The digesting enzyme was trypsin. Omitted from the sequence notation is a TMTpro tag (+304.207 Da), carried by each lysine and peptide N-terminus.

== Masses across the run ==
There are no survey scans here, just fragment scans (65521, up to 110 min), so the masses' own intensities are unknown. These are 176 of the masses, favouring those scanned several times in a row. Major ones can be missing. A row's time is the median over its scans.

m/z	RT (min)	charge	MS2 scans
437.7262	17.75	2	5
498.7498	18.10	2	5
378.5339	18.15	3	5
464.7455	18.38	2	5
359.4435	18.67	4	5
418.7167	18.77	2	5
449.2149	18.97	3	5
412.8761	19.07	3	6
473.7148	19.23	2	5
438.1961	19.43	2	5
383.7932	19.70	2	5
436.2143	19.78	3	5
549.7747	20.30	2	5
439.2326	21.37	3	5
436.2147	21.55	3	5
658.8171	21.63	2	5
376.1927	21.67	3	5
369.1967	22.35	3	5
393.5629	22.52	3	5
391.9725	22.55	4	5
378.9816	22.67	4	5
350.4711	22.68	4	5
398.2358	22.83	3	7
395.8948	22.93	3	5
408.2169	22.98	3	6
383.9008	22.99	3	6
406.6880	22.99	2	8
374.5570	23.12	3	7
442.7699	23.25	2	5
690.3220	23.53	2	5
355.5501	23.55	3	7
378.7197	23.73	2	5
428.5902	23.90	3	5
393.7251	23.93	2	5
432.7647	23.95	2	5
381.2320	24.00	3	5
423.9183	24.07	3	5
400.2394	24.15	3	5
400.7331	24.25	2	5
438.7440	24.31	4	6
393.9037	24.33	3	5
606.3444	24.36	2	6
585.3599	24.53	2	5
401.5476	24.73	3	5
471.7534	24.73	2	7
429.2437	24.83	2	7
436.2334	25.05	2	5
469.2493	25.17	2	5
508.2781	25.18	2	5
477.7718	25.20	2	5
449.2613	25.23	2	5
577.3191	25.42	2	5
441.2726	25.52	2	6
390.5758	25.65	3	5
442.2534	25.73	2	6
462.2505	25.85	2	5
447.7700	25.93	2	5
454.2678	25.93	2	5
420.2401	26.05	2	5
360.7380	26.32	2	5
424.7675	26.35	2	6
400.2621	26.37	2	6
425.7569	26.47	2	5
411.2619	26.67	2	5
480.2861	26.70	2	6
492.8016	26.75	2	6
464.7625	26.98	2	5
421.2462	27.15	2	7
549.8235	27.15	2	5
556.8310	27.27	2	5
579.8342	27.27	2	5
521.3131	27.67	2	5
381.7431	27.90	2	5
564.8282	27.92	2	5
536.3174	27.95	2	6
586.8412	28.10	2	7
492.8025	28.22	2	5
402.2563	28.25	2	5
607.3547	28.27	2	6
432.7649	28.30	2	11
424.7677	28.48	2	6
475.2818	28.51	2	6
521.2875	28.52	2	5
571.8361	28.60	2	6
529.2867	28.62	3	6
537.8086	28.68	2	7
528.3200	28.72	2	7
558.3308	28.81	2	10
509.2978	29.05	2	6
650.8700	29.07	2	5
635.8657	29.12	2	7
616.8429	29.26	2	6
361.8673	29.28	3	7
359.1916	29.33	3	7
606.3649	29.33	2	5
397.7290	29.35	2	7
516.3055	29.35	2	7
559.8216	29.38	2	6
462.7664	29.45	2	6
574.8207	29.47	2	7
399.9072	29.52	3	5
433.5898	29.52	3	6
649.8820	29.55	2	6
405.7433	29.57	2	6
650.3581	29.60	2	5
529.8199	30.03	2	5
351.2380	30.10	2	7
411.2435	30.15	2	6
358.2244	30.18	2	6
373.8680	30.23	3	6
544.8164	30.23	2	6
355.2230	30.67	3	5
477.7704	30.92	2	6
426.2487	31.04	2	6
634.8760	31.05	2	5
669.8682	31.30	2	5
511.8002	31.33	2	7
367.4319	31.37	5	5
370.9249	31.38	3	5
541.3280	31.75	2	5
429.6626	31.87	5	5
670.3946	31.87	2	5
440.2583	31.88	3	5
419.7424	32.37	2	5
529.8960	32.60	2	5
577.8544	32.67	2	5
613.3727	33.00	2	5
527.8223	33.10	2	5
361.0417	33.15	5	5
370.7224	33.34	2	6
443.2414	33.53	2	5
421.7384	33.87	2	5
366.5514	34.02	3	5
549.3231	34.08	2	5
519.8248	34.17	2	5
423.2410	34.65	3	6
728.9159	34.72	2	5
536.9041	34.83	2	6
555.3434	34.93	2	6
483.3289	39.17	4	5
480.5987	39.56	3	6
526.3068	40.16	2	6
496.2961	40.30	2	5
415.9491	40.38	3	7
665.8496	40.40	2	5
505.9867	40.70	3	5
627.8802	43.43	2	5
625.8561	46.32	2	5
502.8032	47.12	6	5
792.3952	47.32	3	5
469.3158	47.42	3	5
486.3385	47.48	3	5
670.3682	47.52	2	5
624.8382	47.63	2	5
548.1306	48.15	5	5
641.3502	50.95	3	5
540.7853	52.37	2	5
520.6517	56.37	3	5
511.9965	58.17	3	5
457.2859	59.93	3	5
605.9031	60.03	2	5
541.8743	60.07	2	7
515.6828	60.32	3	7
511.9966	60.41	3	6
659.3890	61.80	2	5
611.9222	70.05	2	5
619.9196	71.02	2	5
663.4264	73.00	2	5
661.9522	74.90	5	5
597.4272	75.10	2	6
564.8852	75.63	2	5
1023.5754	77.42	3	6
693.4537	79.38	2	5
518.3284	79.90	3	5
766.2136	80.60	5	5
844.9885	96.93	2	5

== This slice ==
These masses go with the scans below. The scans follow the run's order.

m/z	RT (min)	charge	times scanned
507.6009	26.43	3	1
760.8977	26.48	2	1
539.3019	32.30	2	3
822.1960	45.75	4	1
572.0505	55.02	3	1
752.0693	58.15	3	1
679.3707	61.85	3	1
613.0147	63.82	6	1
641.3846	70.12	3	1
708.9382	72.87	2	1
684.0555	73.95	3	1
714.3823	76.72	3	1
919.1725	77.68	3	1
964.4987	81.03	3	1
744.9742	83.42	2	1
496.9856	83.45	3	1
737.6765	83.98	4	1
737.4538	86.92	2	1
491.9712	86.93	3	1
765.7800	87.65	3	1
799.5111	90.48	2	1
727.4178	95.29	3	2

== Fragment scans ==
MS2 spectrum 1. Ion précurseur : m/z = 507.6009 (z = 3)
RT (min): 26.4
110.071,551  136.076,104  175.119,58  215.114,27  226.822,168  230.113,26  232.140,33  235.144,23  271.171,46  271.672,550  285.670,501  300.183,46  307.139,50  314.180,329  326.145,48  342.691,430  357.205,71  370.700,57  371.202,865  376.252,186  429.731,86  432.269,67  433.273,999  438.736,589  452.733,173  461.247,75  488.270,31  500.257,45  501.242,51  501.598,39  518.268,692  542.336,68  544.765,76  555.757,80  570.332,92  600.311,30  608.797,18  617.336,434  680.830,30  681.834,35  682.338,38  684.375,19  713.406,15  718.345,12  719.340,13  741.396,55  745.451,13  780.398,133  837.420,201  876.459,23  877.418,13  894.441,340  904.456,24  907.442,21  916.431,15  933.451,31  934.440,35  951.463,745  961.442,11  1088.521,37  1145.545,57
Leading candidate: AGHGGGYVGTQGR
Reliability: secure
Fragment matches:
imm(H): 110.071
imm(Y): 136.076
y(1): 175.119
y(2)-NH3: 215.114
int. TQ: 230.113
y(2): 232.140
b(3)++: 285.670
b(4)++: 314.180
b(5)++: 342.691
b(6)++: 371.202
b(1): 376.252
b(2): 433.273
b(7)++: 452.733
y(4): 461.247
y(5)-H2O: 500.257
y(5)-NH3: 501.242
precursor-H2O+++: 501.598
y(5): 518.268
a(3): 542.336
y(11)++: 544.765
b(3): 570.332
y(6)-NH3: 600.311
y(6): 617.336
b(5): 684.375
a(6): 713.406
b(6): 741.396
y(7): 780.398
y(8): 837.420
a(7): 876.459
y(9)-NH3: 877.418
y(9): 894.441
b(7): 904.456
y(10)-H2O: 933.451
y(10)-NH3: 934.440
y(10): 951.463
y(11): 1088.521
y(12): 1145.545

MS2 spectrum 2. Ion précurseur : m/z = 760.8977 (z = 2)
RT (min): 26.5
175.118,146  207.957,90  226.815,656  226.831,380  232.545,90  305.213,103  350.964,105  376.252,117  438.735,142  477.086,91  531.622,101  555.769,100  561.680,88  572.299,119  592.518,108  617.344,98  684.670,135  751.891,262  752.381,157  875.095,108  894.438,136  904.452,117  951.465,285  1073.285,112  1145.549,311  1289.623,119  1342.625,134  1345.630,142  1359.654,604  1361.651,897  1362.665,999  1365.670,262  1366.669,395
The same neutral mass as scan 1, in a different charge state and at about the same time. The peaks in common include that scan's b(1), b(7), y(1), y(6), y(9), y(10) and y(12).
Leading candidate: AGHGGGYVGTQGR
Reliability: probable
Fragment matches:
y(1): 175.118
whole tag: 305.213
b(1): 376.252
b(10)-H2O++: 572.299
y(6): 617.344
precursor-H2O++: 751.891
precursor-NH3++: 752.381
y(9): 894.438
b(7): 904.452
y(10): 951.465
y(12): 1145.549

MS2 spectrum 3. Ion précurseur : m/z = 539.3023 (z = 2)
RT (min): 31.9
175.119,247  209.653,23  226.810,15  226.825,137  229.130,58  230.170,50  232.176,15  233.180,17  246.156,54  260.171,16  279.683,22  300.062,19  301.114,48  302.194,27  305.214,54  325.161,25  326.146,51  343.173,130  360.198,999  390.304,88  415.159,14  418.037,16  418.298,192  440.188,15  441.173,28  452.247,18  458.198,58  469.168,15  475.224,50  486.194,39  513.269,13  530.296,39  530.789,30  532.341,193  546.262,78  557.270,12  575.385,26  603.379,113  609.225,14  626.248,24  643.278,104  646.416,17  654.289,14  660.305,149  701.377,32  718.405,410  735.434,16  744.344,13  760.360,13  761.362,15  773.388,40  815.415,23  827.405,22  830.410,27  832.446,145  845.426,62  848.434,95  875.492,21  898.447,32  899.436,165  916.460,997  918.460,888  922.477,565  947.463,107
Leading candidate: INADNAR
Reliability: probable
Fragment matches:
y(1): 175.119
y(2)-NH3: 229.130
y(2): 246.156
int. NAD: 301.114
whole tag: 305.214
y(3)-NH3: 343.173
y(3): 360.198
a(1): 390.304
int. NADN: 415.159
b(1): 418.298
y(4)-NH3: 458.198
y(4): 475.224
precursor-H2O++: 530.296
precursor-NH3++: 530.789
b(2): 532.341
y(5): 546.262
a(3): 575.385
b(3): 603.379
y(6)-NH3: 643.278
y(6): 660.305
b(4)-NH3: 701.377
b(4): 718.405
b(5)-NH3: 815.415
b(5): 832.446

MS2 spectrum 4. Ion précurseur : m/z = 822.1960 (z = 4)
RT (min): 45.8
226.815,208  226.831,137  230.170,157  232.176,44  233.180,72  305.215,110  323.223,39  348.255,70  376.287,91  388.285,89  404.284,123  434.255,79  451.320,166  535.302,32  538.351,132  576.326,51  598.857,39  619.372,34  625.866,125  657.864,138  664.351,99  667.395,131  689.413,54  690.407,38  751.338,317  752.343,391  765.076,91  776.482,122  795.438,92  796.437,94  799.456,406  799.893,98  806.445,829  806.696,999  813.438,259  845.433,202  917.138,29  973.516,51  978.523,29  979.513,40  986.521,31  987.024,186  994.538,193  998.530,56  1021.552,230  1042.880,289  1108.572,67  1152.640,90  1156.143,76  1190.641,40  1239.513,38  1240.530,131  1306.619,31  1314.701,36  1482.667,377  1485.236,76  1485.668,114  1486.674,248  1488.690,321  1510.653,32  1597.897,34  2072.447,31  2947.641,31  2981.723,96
Leading candidate: ETEAM(+15.99)KPYNGKNPTEESK
Reliability: secure
Fragment matches:
whole tag: 305.215
b(1): 434.255
y(1): 451.320
b(2): 535.302
y(2): 538.351
b(6)++: 657.864
b(3): 664.351
y(3): 667.395
y(4): 796.437
y(9)++: 799.456
y(12)++: 986.521
y(6): 994.538
y(7): 1108.572
b(6): 1314.701
y(9): 1597.897

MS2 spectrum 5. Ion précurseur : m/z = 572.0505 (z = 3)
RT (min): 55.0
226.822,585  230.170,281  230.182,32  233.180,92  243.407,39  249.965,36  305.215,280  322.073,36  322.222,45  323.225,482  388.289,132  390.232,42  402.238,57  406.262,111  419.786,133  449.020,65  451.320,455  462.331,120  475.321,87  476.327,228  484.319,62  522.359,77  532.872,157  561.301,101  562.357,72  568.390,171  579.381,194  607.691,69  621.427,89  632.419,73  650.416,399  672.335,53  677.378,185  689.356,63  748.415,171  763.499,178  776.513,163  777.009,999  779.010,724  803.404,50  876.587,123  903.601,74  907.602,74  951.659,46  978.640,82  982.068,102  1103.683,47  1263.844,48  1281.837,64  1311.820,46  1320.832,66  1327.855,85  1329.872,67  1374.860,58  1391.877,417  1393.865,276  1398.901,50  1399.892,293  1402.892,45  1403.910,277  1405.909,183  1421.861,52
Leading candidate: TKLLAQK
Reliability: secure
Fragment matches:
whole tag: 305.215
b(1): 406.262
b(2)++: 419.786
y(1): 451.320
b(3)++: 476.327
b(4)++: 532.872
y(2)-NH3: 562.357
b(5)++: 568.390
y(2): 579.381
b(6)++: 632.419
y(3): 650.416
y(4): 763.499
y(5): 876.587
b(3): 951.659
b(6): 1263.844

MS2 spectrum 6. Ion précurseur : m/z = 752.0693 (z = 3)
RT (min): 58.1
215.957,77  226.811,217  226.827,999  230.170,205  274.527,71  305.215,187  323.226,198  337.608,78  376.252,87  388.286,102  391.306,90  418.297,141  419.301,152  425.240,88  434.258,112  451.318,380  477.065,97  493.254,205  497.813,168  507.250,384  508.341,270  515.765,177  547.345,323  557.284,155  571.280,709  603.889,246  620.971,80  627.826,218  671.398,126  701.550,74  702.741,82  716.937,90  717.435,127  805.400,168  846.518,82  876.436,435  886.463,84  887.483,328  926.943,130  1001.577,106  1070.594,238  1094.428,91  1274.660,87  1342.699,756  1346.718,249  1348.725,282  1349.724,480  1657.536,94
Leading candidate: AGDEQAHQLISEYGK
Reliability: secure
Fragment matches:
whole tag: 305.215
b(1): 376.252
y(1): 451.318
b(7)++: 507.250
y(2): 508.341
b(8)++: 571.280
b(9)++: 627.826
y(3): 671.398
b(5): 805.400
b(6): 876.436
y(5): 887.483
b(10)-H2O: 1349.724

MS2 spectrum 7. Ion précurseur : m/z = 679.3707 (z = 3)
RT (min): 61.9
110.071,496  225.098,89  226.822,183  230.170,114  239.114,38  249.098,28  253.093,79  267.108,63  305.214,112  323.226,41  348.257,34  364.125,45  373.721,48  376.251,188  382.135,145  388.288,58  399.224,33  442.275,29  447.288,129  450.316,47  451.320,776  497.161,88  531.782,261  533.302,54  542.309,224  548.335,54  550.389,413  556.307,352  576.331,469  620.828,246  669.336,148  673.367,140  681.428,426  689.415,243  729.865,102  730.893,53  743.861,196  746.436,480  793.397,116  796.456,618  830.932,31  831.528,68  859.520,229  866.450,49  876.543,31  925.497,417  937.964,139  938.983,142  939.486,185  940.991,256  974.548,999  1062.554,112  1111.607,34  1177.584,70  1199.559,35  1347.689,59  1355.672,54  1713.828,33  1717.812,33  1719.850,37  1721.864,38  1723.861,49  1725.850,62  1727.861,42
Leading candidate: AAELGLDHEDMVK
Reliability: secure
Fragment matches:
imm(H): 110.071
int. DH-CO: 225.098
int. HE-CO: 239.114
int. HE-H2O: 249.098
int. DH: 253.093
int. HE: 267.108
whole tag: 305.214
a(1): 348.257
int. DHE-H2O: 364.125
b(1): 376.251
int. DHE: 382.135
int. LGLD: 399.224
b(2): 447.288
y(1): 451.320
int. DHED: 497.161
y(6)++: 531.782
a(3): 548.335
y(2): 550.389
b(8)++: 556.307
b(3): 576.331
b(9)++: 620.828
b(10)-H2O++: 669.336
precursor-H2O+++: 673.367
y(3): 681.428
b(4): 689.415
y(10)++: 730.893
b(11)++: 743.861
b(5): 746.436
b(12)++: 793.397
y(4): 796.456
y(12)++: 830.932
a(6): 831.528
b(6): 859.520
y(5): 925.497
b(7): 974.548
y(6): 1062.554
b(8): 1111.607
y(7): 1177.584
y(9): 1347.689
b(10): 1355.672

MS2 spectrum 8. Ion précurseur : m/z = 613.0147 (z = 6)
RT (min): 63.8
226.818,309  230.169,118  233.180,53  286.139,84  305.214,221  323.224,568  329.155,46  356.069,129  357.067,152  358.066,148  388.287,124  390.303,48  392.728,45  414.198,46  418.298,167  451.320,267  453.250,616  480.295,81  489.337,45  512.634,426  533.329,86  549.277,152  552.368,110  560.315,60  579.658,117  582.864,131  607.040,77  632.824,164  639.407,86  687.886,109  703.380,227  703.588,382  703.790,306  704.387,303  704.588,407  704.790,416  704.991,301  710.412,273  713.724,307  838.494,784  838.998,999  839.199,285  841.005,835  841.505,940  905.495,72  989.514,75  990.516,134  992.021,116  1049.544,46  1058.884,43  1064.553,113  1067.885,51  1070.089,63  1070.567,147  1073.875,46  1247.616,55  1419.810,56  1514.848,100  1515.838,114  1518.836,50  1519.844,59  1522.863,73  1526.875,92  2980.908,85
Leading candidate: no confident match

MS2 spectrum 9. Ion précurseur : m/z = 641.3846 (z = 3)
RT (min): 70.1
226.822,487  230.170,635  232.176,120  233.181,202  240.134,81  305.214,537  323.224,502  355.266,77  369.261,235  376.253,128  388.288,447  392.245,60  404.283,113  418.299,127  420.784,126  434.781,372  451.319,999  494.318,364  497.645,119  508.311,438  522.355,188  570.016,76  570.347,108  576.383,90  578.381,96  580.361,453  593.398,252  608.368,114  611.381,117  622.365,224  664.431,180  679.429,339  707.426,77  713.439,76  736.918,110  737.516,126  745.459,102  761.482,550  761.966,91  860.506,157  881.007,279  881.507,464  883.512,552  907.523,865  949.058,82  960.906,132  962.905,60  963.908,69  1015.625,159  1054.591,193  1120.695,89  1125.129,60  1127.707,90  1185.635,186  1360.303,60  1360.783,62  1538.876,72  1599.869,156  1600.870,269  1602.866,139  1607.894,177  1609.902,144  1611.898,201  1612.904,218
Leading candidate: KMFPMVEK
Reliability: secure
Fragment matches:
whole tag: 305.214
b(1)++: 369.261
b(2)++: 434.781
y(1): 451.319
b(3)++: 508.311
y(2): 580.361
b(5)++: 622.365
y(3): 679.429
b(1): 737.516
y(5): 907.523
b(3): 1015.625
y(6): 1054.591
y(7): 1185.635

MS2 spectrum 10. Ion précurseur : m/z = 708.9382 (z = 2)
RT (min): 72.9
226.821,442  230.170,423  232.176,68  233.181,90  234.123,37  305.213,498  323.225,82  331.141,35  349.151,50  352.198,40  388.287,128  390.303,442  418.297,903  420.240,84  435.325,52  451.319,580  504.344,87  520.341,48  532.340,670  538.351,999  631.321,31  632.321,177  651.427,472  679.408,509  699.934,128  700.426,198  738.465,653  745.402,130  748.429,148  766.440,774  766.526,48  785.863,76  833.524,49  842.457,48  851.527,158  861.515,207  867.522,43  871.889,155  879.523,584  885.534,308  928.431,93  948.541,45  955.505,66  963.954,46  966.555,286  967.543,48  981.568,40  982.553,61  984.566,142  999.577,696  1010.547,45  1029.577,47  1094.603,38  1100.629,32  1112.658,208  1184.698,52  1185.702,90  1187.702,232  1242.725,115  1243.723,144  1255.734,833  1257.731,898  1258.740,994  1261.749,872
Leading candidate: LNFSISK
Reliability: secure
Fragment matches:
whole tag: 305.213
int. NFS-H2O: 331.141
int. NFS: 349.151
a(1): 390.303
b(1): 418.297
y(1): 451.319
a(2): 504.344
y(2)-H2O: 520.341
b(2): 532.340
y(2): 538.351
b(3): 679.408
precursor-H2O++: 699.934
precursor-NH3++: 700.426
y(4): 738.465
b(4)-H2O: 748.429
b(4): 766.440
a(5): 851.527
b(5)-H2O: 861.515
y(5)-H2O: 867.522
b(5): 879.523
y(5): 885.534
b(6)-H2O: 948.541
b(6): 966.555
y(6)-H2O: 981.568
y(6)-NH3: 982.553
y(6): 999.577

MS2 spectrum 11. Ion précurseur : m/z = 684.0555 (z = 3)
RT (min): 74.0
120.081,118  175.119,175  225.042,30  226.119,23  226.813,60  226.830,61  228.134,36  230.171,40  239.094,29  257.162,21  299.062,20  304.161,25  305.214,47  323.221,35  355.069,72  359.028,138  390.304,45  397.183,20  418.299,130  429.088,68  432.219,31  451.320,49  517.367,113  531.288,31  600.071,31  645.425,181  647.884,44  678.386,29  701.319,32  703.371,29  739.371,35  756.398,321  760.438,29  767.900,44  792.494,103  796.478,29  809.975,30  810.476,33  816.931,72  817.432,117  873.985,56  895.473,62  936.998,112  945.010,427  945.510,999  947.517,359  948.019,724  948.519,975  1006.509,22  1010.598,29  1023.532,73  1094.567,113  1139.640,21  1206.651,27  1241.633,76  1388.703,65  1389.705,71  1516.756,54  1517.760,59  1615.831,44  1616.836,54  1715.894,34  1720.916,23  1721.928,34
Leading candidate: IVQFFAQRPQVQER
Reliability: secure
Fragment matches:
imm(F): 120.081
y(1): 175.119
y(2): 304.161
whole tag: 305.214
a(1): 390.304
b(1): 418.299
y(3): 432.219
b(2): 517.367
y(4): 531.288
b(3): 645.425
b(8)++: 647.884
precursor-NH3+++: 678.386
y(11)++: 703.371
y(6)-NH3: 739.371
y(6): 756.398
b(10)++: 760.438
b(4): 792.494
b(11)++: 809.975
b(11)++ isotope: 810.476
y(13)++: 816.931
y(13)++ isotope: 817.432
y(7)-NH3: 895.473
b(6): 1010.598
y(8)-NH3: 1023.532
y(9)-NH3: 1094.567
y(10)-NH3: 1241.633
y(11)-NH3: 1388.703
y(11)-NH3 isotope: 1389.705
y(12)-NH3: 1516.756
y(12)-NH3 isotope: 1517.760
y(13)-NH3: 1615.831
y(13)-NH3 isotope: 1616.836

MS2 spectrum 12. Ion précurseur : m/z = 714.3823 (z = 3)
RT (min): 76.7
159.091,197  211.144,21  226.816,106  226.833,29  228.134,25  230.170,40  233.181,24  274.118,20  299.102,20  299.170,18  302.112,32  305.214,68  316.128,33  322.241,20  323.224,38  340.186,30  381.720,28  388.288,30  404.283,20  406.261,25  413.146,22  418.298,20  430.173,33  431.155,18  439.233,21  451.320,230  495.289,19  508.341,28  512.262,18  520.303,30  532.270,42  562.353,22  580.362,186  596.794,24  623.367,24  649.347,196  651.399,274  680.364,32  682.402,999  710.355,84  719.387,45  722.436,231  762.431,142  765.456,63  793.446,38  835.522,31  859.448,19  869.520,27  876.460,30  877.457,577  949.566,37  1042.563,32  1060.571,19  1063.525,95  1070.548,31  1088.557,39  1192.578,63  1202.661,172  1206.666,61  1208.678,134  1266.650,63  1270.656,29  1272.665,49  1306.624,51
Leading candidate: TGGELDWENLAAEK
Reliability: secure
Fragment matches:
imm(W): 159.091
int. NL: 228.134
int. DW-CO: 274.118
int. NLA: 299.170
int. DW: 302.112
whole tag: 305.214
int. WE: 316.128
b(1): 406.261
int. DWE-H2O: 413.146
int. WEN: 430.173
int. DWE: 431.155
y(1): 451.320
b(3): 520.303
y(2)-H2O: 562.353
y(2): 580.362
b(4): 649.347
y(3): 651.399
y(4): 722.436
b(5): 762.431
y(5): 835.522
b(6)-H2O: 859.448
b(6): 877.457
y(6): 949.566
b(8): 1192.578
b(9): 1306.624

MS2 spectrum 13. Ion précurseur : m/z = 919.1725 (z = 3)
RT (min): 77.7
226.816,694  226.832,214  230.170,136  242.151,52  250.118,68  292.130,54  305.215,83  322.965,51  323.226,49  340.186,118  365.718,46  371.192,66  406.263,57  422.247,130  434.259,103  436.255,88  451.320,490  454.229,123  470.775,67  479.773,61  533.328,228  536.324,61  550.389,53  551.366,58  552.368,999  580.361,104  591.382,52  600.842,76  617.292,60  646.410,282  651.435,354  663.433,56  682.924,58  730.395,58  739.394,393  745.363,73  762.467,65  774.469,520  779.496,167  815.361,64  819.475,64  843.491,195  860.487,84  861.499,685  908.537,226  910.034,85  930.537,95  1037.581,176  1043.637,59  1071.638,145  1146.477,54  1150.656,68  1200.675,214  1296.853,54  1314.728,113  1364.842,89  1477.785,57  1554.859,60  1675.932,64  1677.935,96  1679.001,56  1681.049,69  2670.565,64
Leading candidate: EVIQSPLENYQLEEQVTK
Reliability: secure
Fragment matches:
int. IQ: 242.151
int. YQ: 292.130
whole tag: 305.215
int. PLE: 340.186
int. QLE: 371.192
a(1): 406.263
b(1): 434.259
y(1): 451.320
int. PLEN: 454.229
b(2): 533.328
y(2): 552.368
int. PLENY: 617.292
b(3): 646.410
y(3): 651.435
y(4)-NH3: 762.467
b(4): 774.469
y(4): 779.496
b(5)-H2O: 843.491
b(5): 861.499
y(5): 908.537
y(6): 1037.581
a(7): 1043.637
b(7): 1071.638
y(7): 1150.656
b(8): 1200.675
b(9): 1314.728
b(10): 1477.785

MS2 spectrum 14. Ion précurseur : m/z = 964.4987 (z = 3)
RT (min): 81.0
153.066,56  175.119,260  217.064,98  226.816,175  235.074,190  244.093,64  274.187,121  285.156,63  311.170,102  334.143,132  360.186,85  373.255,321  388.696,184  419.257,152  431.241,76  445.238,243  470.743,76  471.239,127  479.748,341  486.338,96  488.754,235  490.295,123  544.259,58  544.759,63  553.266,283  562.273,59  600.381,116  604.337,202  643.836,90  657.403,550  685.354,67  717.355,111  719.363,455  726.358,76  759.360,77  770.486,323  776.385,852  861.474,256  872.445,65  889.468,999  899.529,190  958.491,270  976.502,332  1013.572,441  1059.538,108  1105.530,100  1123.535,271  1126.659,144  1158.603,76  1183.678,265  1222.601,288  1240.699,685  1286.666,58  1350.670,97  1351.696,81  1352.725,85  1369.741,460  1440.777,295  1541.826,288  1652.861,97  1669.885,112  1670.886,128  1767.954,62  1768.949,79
Leading candidate: NANDGISM(+15.99)VQTAEGGLNEIGNIVVR
Reliability: secure
Fragment matches:
y(1): 175.119
int. SM(+15.99)-H2O: 217.064
int. SM(+15.99): 235.074
int. NE: 244.093
y(2): 274.187
int. GLN: 285.156
int. SM(+15.99)V: 334.143
y(3): 373.255
b(1): 419.257
y(4): 486.338
b(2): 490.295
y(5): 600.381
b(3): 604.337
y(6): 657.403
b(4): 719.363
b(5)-NH3: 759.360
y(7): 770.486
b(5): 776.385
a(6): 861.474
b(6)-NH3: 872.445
b(6): 889.468
y(8): 899.529
y(18)++: 958.491
b(7): 976.502
y(9): 1013.572
b(8)-CH4SO: 1059.538
b(8)-H2O: 1105.530
b(8): 1123.535
y(10): 1126.659
b(9)-CH4SO: 1158.603
y(11): 1183.678
b(9): 1222.601
y(12): 1240.699
b(10)-CH4SO: 1286.666
b(10): 1350.670
y(13)-NH3: 1352.725
y(13): 1369.741
y(14): 1440.777
y(15): 1541.826
y(16)-NH3: 1652.861
y(16): 1669.885
y(16) isotope: 1670.886
y(17): 1768.949

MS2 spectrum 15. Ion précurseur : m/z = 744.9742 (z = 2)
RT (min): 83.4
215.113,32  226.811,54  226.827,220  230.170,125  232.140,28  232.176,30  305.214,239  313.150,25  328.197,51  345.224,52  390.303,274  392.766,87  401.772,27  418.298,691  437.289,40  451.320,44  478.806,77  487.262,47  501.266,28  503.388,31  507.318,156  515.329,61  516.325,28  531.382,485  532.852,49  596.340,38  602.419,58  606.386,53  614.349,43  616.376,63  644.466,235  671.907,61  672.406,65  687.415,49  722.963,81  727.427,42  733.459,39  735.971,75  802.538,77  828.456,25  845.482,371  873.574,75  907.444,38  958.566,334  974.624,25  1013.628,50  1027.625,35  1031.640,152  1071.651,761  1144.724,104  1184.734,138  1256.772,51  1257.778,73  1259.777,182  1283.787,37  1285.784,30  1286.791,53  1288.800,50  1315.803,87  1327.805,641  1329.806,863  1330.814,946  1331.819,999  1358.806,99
Leading candidate: ILITGATGLIGR
Reliability: secure
Fragment matches:
y(2)-NH3: 215.113
y(2): 232.140
whole tag: 305.214
y(3)-NH3: 328.197
y(3): 345.224
a(1): 390.303
b(1): 418.298
a(2): 503.388
y(5): 515.329
b(2): 531.382
y(6): 616.376
b(3): 644.466
y(7): 687.415
precursor-H2O++: 735.971
b(5): 802.538
y(9)-NH3: 828.456
y(9): 845.482
b(6): 873.574
y(10): 958.566
b(7): 974.624
b(8)-H2O: 1013.628
b(8): 1031.640
y(11): 1071.651
b(9): 1144.724

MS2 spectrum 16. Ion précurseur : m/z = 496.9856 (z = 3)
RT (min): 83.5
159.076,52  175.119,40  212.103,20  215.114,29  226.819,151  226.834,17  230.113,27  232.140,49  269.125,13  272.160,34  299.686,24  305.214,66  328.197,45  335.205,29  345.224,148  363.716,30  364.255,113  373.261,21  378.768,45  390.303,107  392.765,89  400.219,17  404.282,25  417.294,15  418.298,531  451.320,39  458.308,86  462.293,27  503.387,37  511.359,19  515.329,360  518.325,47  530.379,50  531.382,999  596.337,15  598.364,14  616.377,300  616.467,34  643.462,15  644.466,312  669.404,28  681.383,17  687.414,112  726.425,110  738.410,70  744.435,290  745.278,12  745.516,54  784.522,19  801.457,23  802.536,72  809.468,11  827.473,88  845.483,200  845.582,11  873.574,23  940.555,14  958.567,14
The same neutral mass as scan 15, at another charge and at about the same time. The peaks in common include scan 15's b(6), y(2), y(3), y(5), y(6), y(7), y(9) and y(10).
Leading candidate: ILITGATGLIGR
Reliability: secure
Fragment matches:
int. TG: 159.076
y(1): 175.119
int. TGA-H2O: 212.103
y(2)-NH3: 215.114
int. TGA: 230.113
y(2): 232.140
int. ITG: 272.160
y(6)-H2O++: 299.686
whole tag: 305.214
y(3)-NH3: 328.197
y(7)-H2O++: 335.205
y(3): 345.224
y(8)-H2O++: 363.716
a(1): 390.303
b(1): 418.298
y(4): 458.308
a(2): 503.387
y(5): 515.329
b(2): 531.382
y(6)-H2O: 598.364
y(6): 616.377
a(3): 616.467
b(3): 644.466
y(7)-H2O: 669.404
y(7): 687.414
y(8)-H2O: 726.425
y(8): 744.435
b(4): 745.516
b(5)-H2O: 784.522
b(5): 802.536
y(9)-H2O: 827.473
y(9): 845.483
a(6): 845.582
b(6): 873.574
y(10)-H2O: 940.555
y(10): 958.567

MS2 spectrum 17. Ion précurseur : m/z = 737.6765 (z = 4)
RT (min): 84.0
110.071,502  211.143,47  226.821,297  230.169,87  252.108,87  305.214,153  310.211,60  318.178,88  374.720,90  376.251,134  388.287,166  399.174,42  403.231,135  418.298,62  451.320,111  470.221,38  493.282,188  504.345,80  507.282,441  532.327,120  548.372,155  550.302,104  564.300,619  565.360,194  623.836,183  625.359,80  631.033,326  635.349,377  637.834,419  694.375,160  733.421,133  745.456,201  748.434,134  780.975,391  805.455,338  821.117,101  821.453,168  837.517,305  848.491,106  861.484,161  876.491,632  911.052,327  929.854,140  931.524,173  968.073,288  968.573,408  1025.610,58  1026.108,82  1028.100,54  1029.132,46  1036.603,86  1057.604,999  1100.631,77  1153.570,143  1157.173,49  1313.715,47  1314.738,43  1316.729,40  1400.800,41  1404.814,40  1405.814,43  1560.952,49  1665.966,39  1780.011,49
Leading candidate: AMQLGAHNFIAKPVTVEMILR
Reliability: secure
Fragment matches:
imm(H): 110.071
int. HN: 252.108
whole tag: 305.214
b(1): 376.251
int. HNF: 399.174
int. AK: 504.345
y(4): 532.327
b(8)++: 564.300
b(12)+++: 631.033
b(3): 635.349
b(9)++: 637.834
b(10)++: 694.375
precursor-NH3++++: 733.421
y(10)++: 745.456
b(4): 748.434
y(11)++: 780.975
b(5): 805.455
y(12)++: 837.517
a(6): 848.491
y(7): 861.484
b(6): 876.491
y(13)++: 911.052
y(14)++: 968.073
y(14)++ isotope: 968.573
y(15)++: 1036.603
y(9): 1057.604
y(17)++: 1100.631
y(18)++: 1157.173
y(11): 1560.952

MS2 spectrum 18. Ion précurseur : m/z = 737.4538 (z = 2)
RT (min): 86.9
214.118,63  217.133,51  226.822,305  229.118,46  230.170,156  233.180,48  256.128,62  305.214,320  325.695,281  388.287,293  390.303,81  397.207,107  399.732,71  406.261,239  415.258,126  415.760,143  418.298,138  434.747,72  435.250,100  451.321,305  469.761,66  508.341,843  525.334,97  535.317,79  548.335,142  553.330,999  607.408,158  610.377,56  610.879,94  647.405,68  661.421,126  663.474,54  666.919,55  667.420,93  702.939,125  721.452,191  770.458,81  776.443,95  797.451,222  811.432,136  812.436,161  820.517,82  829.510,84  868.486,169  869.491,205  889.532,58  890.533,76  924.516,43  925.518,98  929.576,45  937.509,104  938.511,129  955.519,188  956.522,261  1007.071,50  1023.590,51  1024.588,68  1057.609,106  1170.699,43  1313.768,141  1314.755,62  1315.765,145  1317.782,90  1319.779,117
Leading candidate: LFMDIVK
Reliability: probable
Fragment matches:
whole tag: 305.214
a(1): 390.303
b(1): 418.298
y(1): 451.321
y(3): 663.474
b(4): 811.432
b(5): 924.516
b(6): 1023.590
Looks chimeric with: TFPFASPALDKVEIVNVGK, 4+, precursor 736.94. Ions: y(2) 508.341, b(2) 553.330, y(3) 607.408, y(4) 721.452, b(4) 797.451, y(5) 820.517, b(5) 868.486, b(6) 955.519

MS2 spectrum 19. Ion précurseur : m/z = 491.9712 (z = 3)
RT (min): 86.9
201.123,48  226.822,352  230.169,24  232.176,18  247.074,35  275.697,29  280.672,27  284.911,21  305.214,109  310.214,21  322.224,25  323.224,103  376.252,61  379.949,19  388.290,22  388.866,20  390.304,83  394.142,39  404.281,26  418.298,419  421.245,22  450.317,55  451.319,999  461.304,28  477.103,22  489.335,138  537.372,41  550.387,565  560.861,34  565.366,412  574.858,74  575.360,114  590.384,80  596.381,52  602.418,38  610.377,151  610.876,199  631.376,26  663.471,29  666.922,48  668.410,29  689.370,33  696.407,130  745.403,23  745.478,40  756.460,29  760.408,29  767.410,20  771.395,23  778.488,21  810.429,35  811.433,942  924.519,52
Same neutral mass as scan 18, in a different charge state and at about the same time. Recurring here: scan 18's b(1), b(4), b(5), y(1) and y(3).
Leading candidate: LFMDIVK
Reliability: secure
Fragment matches:
int. MD: 247.074
y(2)++: 275.697
whole tag: 305.214
a(1): 390.304
int. FMD: 394.142
b(1): 418.298
y(1): 451.319
a(2): 537.372
y(2): 550.387
b(2): 565.366
y(3): 663.471
a(3): 668.410
b(3): 696.407
b(4): 811.433
b(5): 924.519

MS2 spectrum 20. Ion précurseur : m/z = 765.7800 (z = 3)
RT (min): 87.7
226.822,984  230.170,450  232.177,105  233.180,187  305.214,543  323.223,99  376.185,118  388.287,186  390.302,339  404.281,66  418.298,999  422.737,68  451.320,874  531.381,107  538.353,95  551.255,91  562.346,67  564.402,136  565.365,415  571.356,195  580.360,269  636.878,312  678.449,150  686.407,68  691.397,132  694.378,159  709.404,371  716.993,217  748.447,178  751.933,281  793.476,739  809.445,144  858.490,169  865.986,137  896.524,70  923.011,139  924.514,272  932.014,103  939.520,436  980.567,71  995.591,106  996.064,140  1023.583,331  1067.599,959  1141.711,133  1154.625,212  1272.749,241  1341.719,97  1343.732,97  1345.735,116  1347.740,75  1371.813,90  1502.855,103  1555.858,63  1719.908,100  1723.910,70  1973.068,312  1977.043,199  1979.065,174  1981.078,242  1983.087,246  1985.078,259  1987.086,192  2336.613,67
Leading candidate: IFLDMVMKEEK
Reliability: secure
Fragment matches:
whole tag: 305.214
int. FLD: 376.185
a(1): 390.302
b(1): 418.298
y(1): 451.320
y(2)-H2O: 562.346
b(2): 565.365
y(4)++: 571.356
y(2): 580.360
y(5)++: 636.878
b(3): 678.449
y(6)++: 686.407
y(3)-H2O: 691.397
y(3): 709.404
y(7)++: 751.933
b(4): 793.476
y(8)++: 809.445
b(9)++: 858.490
y(9)++: 865.986
a(5): 896.524
b(10)++: 923.011
b(5): 924.514
y(10)++: 939.520
a(6): 995.591
b(6): 1023.583
y(4): 1141.711
b(7): 1154.625
y(5): 1272.749
y(6): 1371.813
y(7): 1502.855

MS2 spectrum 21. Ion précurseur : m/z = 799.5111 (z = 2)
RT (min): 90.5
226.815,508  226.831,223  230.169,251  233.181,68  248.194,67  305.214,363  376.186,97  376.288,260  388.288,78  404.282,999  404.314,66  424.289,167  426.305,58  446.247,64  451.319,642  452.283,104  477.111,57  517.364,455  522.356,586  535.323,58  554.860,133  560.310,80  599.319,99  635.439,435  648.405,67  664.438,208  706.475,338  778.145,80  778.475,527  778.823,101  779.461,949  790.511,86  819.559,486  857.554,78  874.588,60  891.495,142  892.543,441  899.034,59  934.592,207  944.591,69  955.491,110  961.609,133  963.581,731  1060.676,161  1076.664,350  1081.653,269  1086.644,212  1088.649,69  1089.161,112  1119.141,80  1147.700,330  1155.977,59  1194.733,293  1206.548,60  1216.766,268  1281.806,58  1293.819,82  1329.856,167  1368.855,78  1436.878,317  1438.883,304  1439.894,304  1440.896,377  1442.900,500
Leading candidate: VLFDLALAK
Reliability: secure
Fragment matches:
whole tag: 305.214
int. LFD: 376.186
a(1): 376.288
b(1): 404.282
y(1): 451.319
b(2): 517.364
y(2): 522.356
y(3): 635.439
b(3): 664.438
y(4): 706.475
b(4): 779.461
precursor-H2O++: 790.511
y(5): 819.559
b(5): 892.543
y(6): 934.592
b(6): 963.581
b(7): 1076.664
y(7): 1081.653
b(8): 1147.700
y(8): 1194.733
Looks chimeric with: FM(+15.99)LQDLLGVVSPGLKR, 3+, precursor 799.81. Ions: b(2) 599.319, b(5) 955.491, y(6) 961.609, y(7) 1060.676, y(9) 1216.766, y(10) 1329.856

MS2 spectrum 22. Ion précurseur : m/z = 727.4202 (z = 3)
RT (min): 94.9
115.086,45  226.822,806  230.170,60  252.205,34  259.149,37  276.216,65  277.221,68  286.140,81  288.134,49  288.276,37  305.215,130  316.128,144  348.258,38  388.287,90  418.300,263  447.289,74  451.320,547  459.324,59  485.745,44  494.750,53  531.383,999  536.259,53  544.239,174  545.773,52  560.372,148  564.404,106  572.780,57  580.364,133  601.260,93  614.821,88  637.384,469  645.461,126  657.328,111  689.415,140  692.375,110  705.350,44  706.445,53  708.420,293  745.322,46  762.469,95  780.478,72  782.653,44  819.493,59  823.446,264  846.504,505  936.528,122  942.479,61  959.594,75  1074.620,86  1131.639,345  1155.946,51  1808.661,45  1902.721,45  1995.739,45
Leading candidate: LLPW(+31.99)IDGLLDAGEK
Reliability: probable
Fragment matches:
int. IDG: 286.140
int. PW(+31.99)-CO: 288.134
whole tag: 305.215
int. PW(+31.99): 316.128
b(1): 418.300
y(1): 451.320
b(2): 531.383
int. PW(+31.99)ID: 544.239
y(2): 580.364
int. PW(+31.99)IDG: 601.260
y(3): 637.384
y(4): 708.420
y(5): 823.446
b(4): 846.504
y(6): 936.528
b(5): 959.594
b(6): 1074.620
b(7): 1131.639

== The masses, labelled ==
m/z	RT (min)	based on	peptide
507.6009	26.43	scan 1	AGHGGGYVGTQGR
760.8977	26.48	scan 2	AGHGGGYVGTQGR
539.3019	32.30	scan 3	INADNAR
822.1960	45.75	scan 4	ETEAM(+15.99)KPYNGKNPTEESK
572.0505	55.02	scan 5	TKLLAQK
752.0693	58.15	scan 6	AGDEQAHQLISEYGK
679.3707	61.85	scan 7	AAELGLDHEDMVK
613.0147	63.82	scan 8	no label
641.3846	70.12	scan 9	KMFPMVEK
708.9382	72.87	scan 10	LNFSISK
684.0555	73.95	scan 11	IVQFFAQRPQVQER
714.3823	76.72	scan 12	TGGELDWENLAAEK
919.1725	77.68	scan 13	EVIQSPLENYQLEEQVTK
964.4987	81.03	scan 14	NANDGISM(+15.99)VQTAEGGLNEIGNIVVR
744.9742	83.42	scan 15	ILITGATGLIGR
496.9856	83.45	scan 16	ILITGATGLIGR
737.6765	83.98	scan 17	AMQLGAHNFIAKPVTVEMILR
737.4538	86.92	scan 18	LFMDIVK
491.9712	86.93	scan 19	LFMDIVK
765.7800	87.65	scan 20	IFLDMVMKEEK
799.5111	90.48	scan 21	VLFDLALAK
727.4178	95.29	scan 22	LLPW(+31.99)IDGLLDAGEK